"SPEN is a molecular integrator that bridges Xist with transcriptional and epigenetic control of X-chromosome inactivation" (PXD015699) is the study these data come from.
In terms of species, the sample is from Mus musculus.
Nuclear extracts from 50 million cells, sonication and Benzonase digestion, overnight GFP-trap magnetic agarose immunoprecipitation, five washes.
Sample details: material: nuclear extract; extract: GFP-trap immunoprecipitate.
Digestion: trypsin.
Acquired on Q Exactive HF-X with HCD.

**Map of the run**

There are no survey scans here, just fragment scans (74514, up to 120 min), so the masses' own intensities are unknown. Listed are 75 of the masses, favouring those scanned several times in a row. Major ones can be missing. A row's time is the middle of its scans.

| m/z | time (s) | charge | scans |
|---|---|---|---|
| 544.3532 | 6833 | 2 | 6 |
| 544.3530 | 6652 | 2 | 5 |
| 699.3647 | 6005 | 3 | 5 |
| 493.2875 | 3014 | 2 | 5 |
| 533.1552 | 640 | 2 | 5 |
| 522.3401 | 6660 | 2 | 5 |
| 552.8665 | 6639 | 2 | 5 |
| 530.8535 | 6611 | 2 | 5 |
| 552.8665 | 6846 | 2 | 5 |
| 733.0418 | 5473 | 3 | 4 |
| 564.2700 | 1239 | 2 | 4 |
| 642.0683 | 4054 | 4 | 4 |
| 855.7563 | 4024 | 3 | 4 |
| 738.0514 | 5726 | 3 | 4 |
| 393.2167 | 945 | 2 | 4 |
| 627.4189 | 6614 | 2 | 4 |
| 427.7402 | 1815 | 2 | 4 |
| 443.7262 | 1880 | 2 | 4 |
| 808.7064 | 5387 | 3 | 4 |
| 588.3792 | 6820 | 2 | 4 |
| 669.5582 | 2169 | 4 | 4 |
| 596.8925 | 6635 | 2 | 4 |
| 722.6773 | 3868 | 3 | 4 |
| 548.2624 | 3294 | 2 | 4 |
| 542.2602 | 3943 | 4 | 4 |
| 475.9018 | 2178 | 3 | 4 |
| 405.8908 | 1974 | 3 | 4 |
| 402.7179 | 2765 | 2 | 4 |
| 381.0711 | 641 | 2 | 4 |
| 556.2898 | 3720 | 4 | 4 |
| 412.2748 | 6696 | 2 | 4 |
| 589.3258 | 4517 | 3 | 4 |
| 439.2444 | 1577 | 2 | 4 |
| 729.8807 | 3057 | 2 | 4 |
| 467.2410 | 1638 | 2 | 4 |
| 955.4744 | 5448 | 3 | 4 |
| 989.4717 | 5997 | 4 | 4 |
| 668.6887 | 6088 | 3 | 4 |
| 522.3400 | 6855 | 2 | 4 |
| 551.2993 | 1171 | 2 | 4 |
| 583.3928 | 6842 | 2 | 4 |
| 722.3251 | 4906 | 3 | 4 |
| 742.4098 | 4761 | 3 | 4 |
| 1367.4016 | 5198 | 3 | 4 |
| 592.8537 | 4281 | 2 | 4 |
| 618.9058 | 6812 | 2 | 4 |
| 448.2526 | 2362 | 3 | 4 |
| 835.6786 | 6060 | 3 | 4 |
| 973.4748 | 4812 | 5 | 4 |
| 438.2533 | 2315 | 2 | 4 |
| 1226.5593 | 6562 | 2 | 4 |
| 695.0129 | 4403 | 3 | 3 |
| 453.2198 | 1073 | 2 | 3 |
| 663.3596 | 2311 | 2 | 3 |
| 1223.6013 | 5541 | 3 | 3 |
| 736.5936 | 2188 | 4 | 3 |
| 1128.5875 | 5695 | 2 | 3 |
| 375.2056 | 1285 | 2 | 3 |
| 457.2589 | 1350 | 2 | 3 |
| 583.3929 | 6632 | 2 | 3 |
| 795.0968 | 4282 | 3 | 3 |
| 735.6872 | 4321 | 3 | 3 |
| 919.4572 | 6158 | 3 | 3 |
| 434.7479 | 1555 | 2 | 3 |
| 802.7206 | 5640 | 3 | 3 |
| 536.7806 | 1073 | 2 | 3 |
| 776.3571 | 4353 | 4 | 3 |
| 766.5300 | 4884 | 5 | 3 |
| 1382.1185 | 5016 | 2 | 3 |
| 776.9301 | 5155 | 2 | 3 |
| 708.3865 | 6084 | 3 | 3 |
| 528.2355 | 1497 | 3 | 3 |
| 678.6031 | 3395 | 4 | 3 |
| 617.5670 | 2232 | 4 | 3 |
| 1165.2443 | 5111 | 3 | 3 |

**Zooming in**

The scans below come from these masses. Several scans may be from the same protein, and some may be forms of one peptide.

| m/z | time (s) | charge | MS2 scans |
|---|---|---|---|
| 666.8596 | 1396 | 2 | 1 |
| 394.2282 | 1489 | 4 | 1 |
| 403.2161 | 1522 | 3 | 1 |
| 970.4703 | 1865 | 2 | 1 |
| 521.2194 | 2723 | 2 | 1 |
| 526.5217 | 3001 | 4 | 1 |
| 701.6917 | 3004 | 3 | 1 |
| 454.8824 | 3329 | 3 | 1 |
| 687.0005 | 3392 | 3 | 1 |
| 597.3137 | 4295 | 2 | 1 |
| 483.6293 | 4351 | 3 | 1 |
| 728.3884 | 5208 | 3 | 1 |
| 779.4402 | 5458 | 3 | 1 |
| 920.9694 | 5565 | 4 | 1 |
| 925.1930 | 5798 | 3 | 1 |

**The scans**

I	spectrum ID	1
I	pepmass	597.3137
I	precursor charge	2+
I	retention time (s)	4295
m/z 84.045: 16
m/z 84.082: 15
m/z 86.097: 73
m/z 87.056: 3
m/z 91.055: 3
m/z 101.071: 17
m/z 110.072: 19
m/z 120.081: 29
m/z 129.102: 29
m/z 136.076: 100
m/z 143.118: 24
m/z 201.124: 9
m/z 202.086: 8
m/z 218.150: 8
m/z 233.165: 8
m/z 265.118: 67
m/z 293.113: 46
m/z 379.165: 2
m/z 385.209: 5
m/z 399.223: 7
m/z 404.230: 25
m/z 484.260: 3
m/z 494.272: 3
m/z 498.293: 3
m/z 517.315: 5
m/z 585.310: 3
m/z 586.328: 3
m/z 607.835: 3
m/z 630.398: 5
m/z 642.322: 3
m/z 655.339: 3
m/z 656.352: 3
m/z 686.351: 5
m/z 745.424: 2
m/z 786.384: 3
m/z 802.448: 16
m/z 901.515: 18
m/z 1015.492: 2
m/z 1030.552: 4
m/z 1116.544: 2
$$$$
Rank 1: YEVGDLIWAK 99%
From: Histone-lysine N-methyltransferase, H3 lysine-36 specific (Nsd1, E9QAE4)
Marked peaks: immonium Y = 136.076, immonium L/I = 86.097, a2 = 265.118, b2 = 293.113, y1-H2O = 129.102, y3 = 404.230, y8 = 901.515, y7 = 802.448, immonium E-H2O = 84.045, immonium K-NH3 = 84.082, y2-NH3 = 201.124, y2 = 218.150, GDLI internal = 399.223, VGDL internal = 385.209, y5 = 630.398, y4 = 517.315, y9 = 1030.552, y6 = 745.424

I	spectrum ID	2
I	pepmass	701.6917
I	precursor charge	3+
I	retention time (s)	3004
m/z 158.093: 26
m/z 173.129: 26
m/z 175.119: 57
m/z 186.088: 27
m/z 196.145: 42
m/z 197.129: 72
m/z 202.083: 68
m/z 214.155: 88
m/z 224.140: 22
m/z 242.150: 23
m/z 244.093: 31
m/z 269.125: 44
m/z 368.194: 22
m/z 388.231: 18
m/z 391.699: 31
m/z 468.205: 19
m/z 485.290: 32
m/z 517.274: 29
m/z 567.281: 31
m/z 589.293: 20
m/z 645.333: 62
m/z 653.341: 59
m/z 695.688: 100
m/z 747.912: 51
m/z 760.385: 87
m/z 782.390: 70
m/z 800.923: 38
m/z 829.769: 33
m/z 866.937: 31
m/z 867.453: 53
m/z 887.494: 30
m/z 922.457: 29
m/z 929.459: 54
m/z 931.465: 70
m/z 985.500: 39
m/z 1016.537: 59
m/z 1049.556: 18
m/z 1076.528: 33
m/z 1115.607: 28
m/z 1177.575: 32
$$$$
Rank 1: QIENVVDKTFFHQENVR 99%
From: Large subunit GTPase 1 homolog (Lsg1, Q3UM18)
Marked peaks: precursor-H2O 3+ = 695.688, a2 = 214.155, y12 2+ = 760.385, y6 = 782.390, y15 2+ = 931.465, y5 = 645.333, y10 2+ = 653.341, y1 = 175.119, y7 = 929.459, y13-H2O 2+ = 800.923, y8 = 1076.528, y9 = 1177.575, y14 2+ = 866.937, y6 2+ = 391.699, b5-NH3 = 567.281, EN internal = 244.093, y15-H2O 2+ = 922.457, y4 = 517.274, y1-NH3 = 158.093, b2 = 242.150, b2-H2O = 224.140, y9 2+ = 589.293, b4-NH3 = 468.205, y3 = 388.231

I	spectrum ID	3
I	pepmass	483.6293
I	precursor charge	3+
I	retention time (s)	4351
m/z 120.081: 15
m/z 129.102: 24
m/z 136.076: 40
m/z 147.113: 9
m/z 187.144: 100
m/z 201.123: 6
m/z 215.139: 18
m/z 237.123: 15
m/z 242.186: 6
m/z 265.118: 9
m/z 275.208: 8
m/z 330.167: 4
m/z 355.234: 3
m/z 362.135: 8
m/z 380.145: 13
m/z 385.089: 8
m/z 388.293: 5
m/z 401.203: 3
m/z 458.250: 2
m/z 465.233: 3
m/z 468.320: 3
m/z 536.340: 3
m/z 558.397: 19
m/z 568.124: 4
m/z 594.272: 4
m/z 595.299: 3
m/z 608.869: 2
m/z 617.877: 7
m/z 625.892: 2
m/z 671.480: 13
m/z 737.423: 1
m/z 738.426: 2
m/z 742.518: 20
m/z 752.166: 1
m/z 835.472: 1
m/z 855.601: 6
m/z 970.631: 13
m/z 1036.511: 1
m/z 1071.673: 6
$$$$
Rank 1: TLYTDIAIGLLKK 99%
From: Probable ATP-dependent RNA helicase DHX35 (Dhx35, A2ACQ1)
Marked peaks: a2 = 187.144, immonium Y = 136.076, y1-H2O = 129.102, y7 = 742.518, y5 = 558.397, b2 = 215.139, YT-CO internal = 237.123, YTD internal = 380.145, y6 = 671.480, y9 = 970.631, y1 = 147.113, YT internal = 265.118, YTD-H2O internal = 362.135, y2 = 275.208, y11 2+ = 617.877, y10 = 1071.673, LK internal = 242.186, y8 = 855.601, y3 = 388.293, TDI internal = 330.167, b5 = 594.272, IAIG internal = 355.234, TDIA internal = 401.203, y10 2+ = 536.340, y11-H2O 2+ = 608.869

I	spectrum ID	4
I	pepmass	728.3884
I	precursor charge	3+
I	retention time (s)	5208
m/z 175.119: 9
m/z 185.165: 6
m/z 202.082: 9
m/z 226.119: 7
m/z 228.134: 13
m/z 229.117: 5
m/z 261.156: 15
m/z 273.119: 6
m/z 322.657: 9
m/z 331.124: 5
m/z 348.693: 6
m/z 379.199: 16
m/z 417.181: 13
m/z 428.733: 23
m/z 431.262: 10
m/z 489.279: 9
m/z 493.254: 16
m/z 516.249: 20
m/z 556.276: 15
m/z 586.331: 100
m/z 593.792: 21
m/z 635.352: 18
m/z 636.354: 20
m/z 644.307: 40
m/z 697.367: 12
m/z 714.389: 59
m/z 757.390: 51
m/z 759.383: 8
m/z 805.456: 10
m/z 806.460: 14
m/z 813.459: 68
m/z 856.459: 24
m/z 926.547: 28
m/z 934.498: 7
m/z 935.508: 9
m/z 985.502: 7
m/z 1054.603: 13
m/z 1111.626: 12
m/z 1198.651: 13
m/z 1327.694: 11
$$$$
Rank 1: LPLDFSNTPSRVENANLPAK 60% or something unlisted 40%
From: Nhs protein (Nhs, B7ZWM3), if the peptide is right
Marked peaks: b5 = 586.331, y8 = 856.459, y8 2+ = 428.733, y11 = 1198.651, y10 = 1111.626, b12 = 1327.694, b9 = 985.502

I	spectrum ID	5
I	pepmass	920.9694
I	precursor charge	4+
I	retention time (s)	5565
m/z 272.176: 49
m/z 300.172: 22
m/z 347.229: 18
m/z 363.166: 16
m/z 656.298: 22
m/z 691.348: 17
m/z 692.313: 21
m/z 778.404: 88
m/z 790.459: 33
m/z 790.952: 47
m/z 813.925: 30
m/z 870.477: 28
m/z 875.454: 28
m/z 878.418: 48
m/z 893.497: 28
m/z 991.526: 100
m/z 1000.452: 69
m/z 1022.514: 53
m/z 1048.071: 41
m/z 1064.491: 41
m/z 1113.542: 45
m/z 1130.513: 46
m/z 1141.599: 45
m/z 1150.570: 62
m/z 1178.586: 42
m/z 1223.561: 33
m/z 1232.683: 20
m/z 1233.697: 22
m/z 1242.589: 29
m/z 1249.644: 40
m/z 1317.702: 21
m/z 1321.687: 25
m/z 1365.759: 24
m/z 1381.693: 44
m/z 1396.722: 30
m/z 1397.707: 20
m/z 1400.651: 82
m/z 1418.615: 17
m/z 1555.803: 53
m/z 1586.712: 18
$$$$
Rank 1: YYMRDVTAIESAWLLELAPHFYQQGTHLSLK 90%
From: Probable ATP-dependent RNA helicase DHX35 (Dhx35, A2ACQ1)
Marked peaks: y17 2+ = 991.526, y13 2+ = 778.404, b12 = 1400.651, b8 = 1000.452, y13 = 1555.803, WL-CO internal = 272.176, b9 = 1113.542, y18 2+ = 1048.071, y14 2+ = 813.925, b10 = 1242.589, y11 = 1321.687, WL internal = 300.172, b11-H2O 2+ = 656.298, b12-NH3 2+ = 692.313, b13 = 1586.712, y3 = 347.229

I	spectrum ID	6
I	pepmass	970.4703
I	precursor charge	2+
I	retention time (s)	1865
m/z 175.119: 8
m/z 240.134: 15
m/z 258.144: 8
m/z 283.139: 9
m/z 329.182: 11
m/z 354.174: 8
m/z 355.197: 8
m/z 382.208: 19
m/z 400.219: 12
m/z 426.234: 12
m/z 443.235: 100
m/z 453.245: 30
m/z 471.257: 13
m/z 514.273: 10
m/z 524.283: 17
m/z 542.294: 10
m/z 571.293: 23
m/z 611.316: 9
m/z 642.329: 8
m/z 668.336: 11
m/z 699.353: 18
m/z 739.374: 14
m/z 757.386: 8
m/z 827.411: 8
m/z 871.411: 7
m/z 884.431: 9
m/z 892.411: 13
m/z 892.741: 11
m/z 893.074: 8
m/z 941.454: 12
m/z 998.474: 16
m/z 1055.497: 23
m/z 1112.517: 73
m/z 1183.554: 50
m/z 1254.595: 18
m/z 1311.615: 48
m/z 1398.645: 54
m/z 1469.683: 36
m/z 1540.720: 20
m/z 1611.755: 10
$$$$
Rank 1: GTVAAAASGAAGGGGGGAGAGAPGGGR 99%
From: Integrator complex subunit 3 (Ints3, Q7TPD0)
Marked peaks: y5 = 443.235, y16 = 1112.517, y20 = 1398.645, y17 = 1183.554, y19 = 1311.615, y21 = 1469.683, b6-H2O = 453.245, y7 = 571.293, y15 = 1055.497, y22 = 1540.720, b5-H2O = 382.208, y18 = 1254.595, y9 = 699.353, b7-H2O = 524.283, y14 = 998.474, b3-H2O = 240.134, b10-H2O = 739.374, b6 = 471.257, b5 = 400.219, y13 = 941.454, b4 = 329.182, b9-H2O = 668.336, y6 = 514.273, b7 = 542.294, y23 = 1611.755, b8-H2O = 611.316, y12 = 884.431, GAPG internal = 283.139, y11 = 827.411, y1 = 175.119, b3 = 258.144, b10 = 757.386, y8 = 642.329

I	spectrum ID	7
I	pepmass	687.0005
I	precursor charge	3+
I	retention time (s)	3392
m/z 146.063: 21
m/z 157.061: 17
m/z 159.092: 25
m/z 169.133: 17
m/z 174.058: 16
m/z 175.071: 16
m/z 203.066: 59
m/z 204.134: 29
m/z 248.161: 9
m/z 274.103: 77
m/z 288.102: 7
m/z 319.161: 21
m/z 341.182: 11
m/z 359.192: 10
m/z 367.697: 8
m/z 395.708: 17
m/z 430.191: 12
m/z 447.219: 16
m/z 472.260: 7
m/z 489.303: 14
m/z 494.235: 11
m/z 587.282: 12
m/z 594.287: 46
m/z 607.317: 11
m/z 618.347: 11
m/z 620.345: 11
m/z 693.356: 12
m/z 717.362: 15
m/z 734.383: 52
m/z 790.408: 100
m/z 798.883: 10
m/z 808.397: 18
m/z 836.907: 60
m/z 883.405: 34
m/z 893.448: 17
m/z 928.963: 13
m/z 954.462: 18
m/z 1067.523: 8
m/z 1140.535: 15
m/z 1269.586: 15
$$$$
Rank 1: SDAIGPREQWEPVFQDGK 99%
From: Protein FRG1 (Frg1, P97376)
Marked peaks: y7 = 790.408, b3 = 274.103, y14 2+ = 836.907, b2 = 203.066, y5 = 594.287, y2 = 204.134, immonium W = 159.092, y3 = 319.161, b9 = 954.462, y13 2+ = 808.397, y15 2+ = 893.448, y7 2+ = 395.708, a2 = 175.071, y4 = 447.219, b11 = 1269.586, b10 = 1140.535, y16 2+ = 928.963, PVFQD internal = 587.282, y4-NH3 = 430.191, y6 = 693.356
Likely interfering peptide: HLQDLM[Oxidation]EGLTAK/2 at m/z 686.35, with y5 = 489.303, b4 = 494.235, b5 = 607.317, y6 = 618.347

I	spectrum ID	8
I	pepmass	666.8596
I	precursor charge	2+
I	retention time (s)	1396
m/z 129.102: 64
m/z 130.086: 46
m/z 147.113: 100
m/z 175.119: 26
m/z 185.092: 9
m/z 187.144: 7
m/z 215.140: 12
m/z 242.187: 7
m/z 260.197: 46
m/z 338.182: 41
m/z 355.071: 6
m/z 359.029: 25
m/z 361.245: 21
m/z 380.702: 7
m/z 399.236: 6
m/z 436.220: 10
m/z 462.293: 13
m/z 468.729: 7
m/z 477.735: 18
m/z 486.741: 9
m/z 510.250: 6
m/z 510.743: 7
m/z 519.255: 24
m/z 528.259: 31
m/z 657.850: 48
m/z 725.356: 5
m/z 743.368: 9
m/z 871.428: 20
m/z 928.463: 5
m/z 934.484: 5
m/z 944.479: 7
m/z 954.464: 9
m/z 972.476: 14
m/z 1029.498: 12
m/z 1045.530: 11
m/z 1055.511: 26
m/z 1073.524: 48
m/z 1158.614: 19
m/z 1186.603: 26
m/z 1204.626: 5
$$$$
Rank 1: ELRENTQTTIK 99%
From: Heterogeneous nuclear ribonucleoprotein K (Hnrnpk, P61979)
Marked peaks: y1 = 147.113, y1-H2O = 129.102, precursor-H2O 2+ = 657.850, b9 = 1073.524, y1-NH3 = 130.086, y2 = 260.197, b9-H2O 2+ = 528.259, b9-H2O = 1055.511, b10 = 1186.603, y3 = 361.245, b7 = 871.428, a10 = 1158.614, b8-H2O 2+ = 477.735, b8 = 972.476, y4 = 462.293, a2 = 215.140, a9 = 1045.530, b7 2+ = 436.220, b6 = 743.368, b8 2+ = 486.741, b8-H2O = 954.464, a8 = 944.479, y2-H2O = 242.187, b3 = 399.236, y8 = 934.484, b6-H2O = 725.356

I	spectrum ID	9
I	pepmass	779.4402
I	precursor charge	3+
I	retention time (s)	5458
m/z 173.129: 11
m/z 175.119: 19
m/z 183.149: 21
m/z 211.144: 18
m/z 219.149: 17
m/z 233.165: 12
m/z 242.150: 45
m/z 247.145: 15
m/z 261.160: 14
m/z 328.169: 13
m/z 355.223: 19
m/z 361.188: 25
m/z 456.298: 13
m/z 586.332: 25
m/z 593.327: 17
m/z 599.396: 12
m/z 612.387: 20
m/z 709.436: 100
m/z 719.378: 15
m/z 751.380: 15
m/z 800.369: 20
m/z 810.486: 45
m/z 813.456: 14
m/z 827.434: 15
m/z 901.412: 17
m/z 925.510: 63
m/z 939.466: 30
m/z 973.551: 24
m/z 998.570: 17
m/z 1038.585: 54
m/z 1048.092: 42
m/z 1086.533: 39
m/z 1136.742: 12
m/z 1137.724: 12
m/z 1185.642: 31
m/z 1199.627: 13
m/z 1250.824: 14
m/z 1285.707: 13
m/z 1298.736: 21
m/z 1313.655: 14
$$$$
Rank 1: IQVCERPLVFLLDTPGVLAPR 99%
From: Mitochondrial ribosome-associated GTPase 1 (Mtg1, Q8R2R6)
Marked peaks: y7 = 709.436, y9 = 925.510, b9 = 1038.585, y8 = 810.486, b2 = 242.150, y19 2+ = 1048.092, b10 = 1185.642, b11 = 1298.736, PL-CO internal = 183.149, y6 = 612.387, y7 2+ = 355.223, y1 = 175.119, PL internal = 211.144, b10 2+ = 593.327, y18 2+ = 998.570, FL internal = 261.160, y4 = 456.298, FL-CO internal = 233.165
Likely interfering peptide: VFNLFCLYGNIEK/2 at m/z 780.40, with b2 = 247.145, b3 = 361.188, y8 = 939.466, y9 = 1086.533, y11 = 1313.655

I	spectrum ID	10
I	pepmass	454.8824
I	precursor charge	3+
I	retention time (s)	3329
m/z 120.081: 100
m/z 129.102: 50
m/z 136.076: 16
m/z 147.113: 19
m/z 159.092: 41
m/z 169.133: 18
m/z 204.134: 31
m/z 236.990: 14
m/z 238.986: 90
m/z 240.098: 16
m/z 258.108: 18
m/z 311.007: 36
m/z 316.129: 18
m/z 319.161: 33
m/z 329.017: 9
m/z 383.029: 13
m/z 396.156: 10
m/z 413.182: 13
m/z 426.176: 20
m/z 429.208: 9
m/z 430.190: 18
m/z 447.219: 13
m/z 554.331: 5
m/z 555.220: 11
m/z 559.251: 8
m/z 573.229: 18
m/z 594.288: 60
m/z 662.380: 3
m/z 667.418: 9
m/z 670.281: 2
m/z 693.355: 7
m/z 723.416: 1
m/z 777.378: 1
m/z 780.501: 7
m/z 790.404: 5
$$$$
Against scan 7, the neutral mass is about 696.35 Da lighter. The peaks in common include that scan's y2, y3, y4, y5, y6 and y7. Moved by the same mass: that scan's b9 to 258.108 (b2 here), b11 to 573.229 (b4 here).
Rank 1: EQWEPVFQDGK 99%
From: Protein FRG1 (Frg1, P97376)
Marked peaks: immonium F = 120.081, y5 = 594.288, y1-H2O = 129.102, immonium W = 159.092, y3 = 319.161, y2 = 204.134, b3-H2O = 426.176, y1 = 147.113, b2 = 258.108, b4 = 573.229, WE internal = 316.129, y4-NH3 = 430.190, b2-H2O = 240.098, WEP internal = 413.182, y4 = 447.219, b4-H2O = 555.220, y4-H2O = 429.208, y6 = 693.355, y7 = 790.404, b5 = 670.281

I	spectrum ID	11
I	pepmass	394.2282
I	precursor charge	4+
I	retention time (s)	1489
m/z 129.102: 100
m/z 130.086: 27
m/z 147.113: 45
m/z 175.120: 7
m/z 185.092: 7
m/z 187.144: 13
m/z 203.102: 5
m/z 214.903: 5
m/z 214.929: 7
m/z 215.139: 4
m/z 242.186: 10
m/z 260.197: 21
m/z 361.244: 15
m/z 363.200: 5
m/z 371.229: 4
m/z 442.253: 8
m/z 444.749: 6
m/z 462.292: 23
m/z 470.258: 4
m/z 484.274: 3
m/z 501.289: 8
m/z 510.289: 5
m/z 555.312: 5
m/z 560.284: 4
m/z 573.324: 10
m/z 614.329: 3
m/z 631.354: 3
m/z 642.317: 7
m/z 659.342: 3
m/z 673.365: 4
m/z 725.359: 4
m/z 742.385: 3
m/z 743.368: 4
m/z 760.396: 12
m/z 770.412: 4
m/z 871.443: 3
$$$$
Relative to scan 8, this peptide measures about 241.18 Da heavier. The peaks in common include that scan's y1, y2, y3 and y4.
Rank 1: IKELRENTQTTIK 99%
From: Heterogeneous nuclear ribonucleoprotein K (Hnrnpk, P61979)
Marked peaks: y1-H2O = 129.102, y1 = 147.113, y1-NH3 = 130.086, y4 = 462.292, y2 = 260.197, y3 = 361.244, TI-CO internal = 187.144, b2 = 242.186, y5-NH3 = 573.324, b7 2+ = 442.253, TT-H2O internal = 185.092, TT internal = 203.102, b3 = 371.229, TI internal = 215.139

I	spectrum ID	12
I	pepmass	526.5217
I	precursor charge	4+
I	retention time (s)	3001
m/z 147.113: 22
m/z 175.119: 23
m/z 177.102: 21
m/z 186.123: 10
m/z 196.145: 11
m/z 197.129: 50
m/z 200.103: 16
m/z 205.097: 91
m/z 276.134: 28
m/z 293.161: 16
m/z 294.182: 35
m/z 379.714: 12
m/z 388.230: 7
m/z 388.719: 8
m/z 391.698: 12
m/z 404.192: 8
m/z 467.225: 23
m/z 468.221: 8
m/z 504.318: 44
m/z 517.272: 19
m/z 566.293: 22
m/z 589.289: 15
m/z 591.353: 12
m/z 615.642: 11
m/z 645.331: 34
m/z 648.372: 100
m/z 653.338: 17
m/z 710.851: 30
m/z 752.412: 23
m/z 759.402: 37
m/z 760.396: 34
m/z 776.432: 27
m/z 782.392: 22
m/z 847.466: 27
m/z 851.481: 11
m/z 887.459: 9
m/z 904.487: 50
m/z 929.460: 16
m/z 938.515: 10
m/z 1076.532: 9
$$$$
Same neutral mass as scan 2, at another charge and at about the same time. Shared peaks include that scan's y4, y5, y6, y6 2+, y7, y8, y9 2+ and y10 2+.
Rank 1: QIENVVDKTFFHQENVR 99%
From: Large subunit GTPase 1 homolog (Lsg1, Q3UM18)
Marked peaks: y5 = 645.331, y11 2+ = 710.851, b4-H2O = 467.225, y1 = 175.119, b5-H2O = 566.293, y6 = 782.392, y4 = 517.272, y10 2+ = 653.338, y7 = 929.460, y9 2+ = 589.289, y6 2+ = 391.698, y8 = 1076.532, y3 = 388.230

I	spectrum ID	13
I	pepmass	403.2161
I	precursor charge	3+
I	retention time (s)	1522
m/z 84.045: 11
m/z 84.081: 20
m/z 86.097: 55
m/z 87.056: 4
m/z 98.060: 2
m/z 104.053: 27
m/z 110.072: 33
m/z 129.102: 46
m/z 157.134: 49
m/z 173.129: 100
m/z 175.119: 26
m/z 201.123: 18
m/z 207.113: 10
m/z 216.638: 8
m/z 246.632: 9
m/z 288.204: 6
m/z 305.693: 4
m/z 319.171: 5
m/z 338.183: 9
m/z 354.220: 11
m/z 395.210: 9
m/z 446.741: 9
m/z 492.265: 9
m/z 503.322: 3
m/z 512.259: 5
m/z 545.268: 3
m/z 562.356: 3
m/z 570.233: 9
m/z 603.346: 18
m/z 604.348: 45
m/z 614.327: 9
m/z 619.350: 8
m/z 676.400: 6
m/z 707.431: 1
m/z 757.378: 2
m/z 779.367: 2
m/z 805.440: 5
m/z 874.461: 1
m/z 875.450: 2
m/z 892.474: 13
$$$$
Rank 1: ALMSENSSLKK 90% or SLHIQHPGYR 5%
The fragments do not clearly separate these candidates.
From: Uveal autoantigen with coiled-coil domains and ankyrin repeats (Uaca, Q8CGB3)
Marked peaks, assuming the first: immonium L/I = 86.097, a2 = 157.134, y1-H2O = 129.102, immonium M = 104.053, immonium K-NH3 = 84.081, y8 = 892.474, immonium E-H2O = 84.045, y8 2+ = 446.741, y6 = 676.400, y7 = 805.440, y9 2+ = 512.259, immonium N = 87.056, y5 = 562.356, y8-NH3 = 875.450, y8-H2O = 874.461

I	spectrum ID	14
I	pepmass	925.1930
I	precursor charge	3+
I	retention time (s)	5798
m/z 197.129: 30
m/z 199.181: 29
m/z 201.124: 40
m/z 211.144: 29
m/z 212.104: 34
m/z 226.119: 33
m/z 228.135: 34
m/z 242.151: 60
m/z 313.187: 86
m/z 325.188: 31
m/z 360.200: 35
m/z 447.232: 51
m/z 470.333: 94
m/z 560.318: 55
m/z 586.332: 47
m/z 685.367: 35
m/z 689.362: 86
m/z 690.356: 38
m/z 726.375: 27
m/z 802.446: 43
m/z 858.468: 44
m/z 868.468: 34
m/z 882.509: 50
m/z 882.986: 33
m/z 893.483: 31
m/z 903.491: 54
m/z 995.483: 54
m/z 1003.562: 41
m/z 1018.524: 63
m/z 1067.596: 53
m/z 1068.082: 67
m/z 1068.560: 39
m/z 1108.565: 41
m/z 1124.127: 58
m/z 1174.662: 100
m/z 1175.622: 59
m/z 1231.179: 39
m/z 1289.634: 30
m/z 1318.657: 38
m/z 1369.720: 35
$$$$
Rank 1: LAQLTLEQILEHLDNLRLNLANTK 60% or something unlisted 40%
From: Integrator complex subunit 3 (Ints3, Q7TPD0), if the peptide is right
Marked peaks: y20 2+ = 1174.662, b3 = 313.187, y19 2+ = 1124.127, y18 2+ = 1067.596, y15 2+ = 882.509, y21 2+ = 1231.179

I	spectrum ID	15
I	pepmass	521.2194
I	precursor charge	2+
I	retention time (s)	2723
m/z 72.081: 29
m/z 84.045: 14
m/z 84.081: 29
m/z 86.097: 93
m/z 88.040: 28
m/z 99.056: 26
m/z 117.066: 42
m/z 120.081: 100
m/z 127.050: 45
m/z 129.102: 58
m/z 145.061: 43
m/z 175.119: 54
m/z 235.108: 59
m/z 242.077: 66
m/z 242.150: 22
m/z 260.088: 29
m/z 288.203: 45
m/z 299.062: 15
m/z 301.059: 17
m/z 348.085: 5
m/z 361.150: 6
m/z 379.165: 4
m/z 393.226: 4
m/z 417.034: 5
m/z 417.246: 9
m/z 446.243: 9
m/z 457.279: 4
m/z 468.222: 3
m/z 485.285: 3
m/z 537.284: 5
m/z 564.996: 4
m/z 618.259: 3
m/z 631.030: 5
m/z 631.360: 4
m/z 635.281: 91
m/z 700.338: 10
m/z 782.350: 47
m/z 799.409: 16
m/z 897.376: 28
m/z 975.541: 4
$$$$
Rank 1: GSDFDCELR 99%
From: Heterogeneous nuclear ribonucleoprotein K (Hnrnpk, P61979)
Marked peaks: immonium F = 120.081, immonium L/I = 86.097, y5 = 635.281, b3-H2O = 242.077, y1 = 175.119, y6 = 782.350, y2 = 288.203, b2-H2O = 127.050, b2 = 145.061, a2 = 117.066, b3 = 260.088, y7 = 897.376, immonium D = 88.040, immonium E-H2O = 84.045, y3 = 417.246, DCE internal = 348.085, y5-NH3 = 618.259

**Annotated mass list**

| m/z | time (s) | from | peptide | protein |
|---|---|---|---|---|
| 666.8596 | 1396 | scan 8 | ELRENTQTTIK | Hnrnpk |
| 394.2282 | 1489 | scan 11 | IKELRENTQTTIK | Hnrnpk |
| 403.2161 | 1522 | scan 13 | ALMSENSSLKK | Uaca |
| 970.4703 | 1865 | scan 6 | GTVAAAASGAAGGGGGGAGAGAPGGGR | Ints3 |
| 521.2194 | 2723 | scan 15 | GSDFDCELR | Hnrnpk |
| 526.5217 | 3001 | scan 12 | QIENVVDKTFFHQENVR | Lsg1 |
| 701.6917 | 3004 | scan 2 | QIENVVDKTFFHQENVR | Lsg1 |
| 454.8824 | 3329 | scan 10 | EQWEPVFQDGK | Frg1 |
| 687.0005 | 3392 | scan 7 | SDAIGPREQWEPVFQDGK | Frg1 |
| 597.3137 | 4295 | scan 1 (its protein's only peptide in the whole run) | YEVGDLIWAK | Nsd1 (rests on one peptide) |
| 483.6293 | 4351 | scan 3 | TLYTDIAIGLLKK | Dhx35 |
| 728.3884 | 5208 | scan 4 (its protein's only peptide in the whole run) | LPLDFSNTPSRVENANLPAK (uncertain) | Nhs, if the peptide is right (rests on one peptide) |
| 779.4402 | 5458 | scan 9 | IQVCERPLVFLLDTPGVLAPR | Mtg1 |
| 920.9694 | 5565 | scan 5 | YYMRDVTAIESAWLLELAPHFYQQGTHLSLK | Dhx35 |
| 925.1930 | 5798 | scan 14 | LAQLTLEQILEHLDNLRLNLANTK (uncertain) | Ints3, if the peptide is right |

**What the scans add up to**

- Scans 3 and 5: 2 peptides of Probable ATP-dependent RNA helicase DHX35 (Dhx35, A2ACQ1). These scans cover residues 182-194 and 664-694 of its 703 residues.
- Scans 7 and 10: 2 peptides of Protein FRG1 (Frg1, P97376). These scans cover residues 129-146 of its 258 residues.
- Scans 8, 11 and 15: 3 peptides of Heterogeneous nuclear ribonucleoprotein K (Hnrnpk, P61979). These scans cover residues 140-148 and 167-179 of its 463 residues.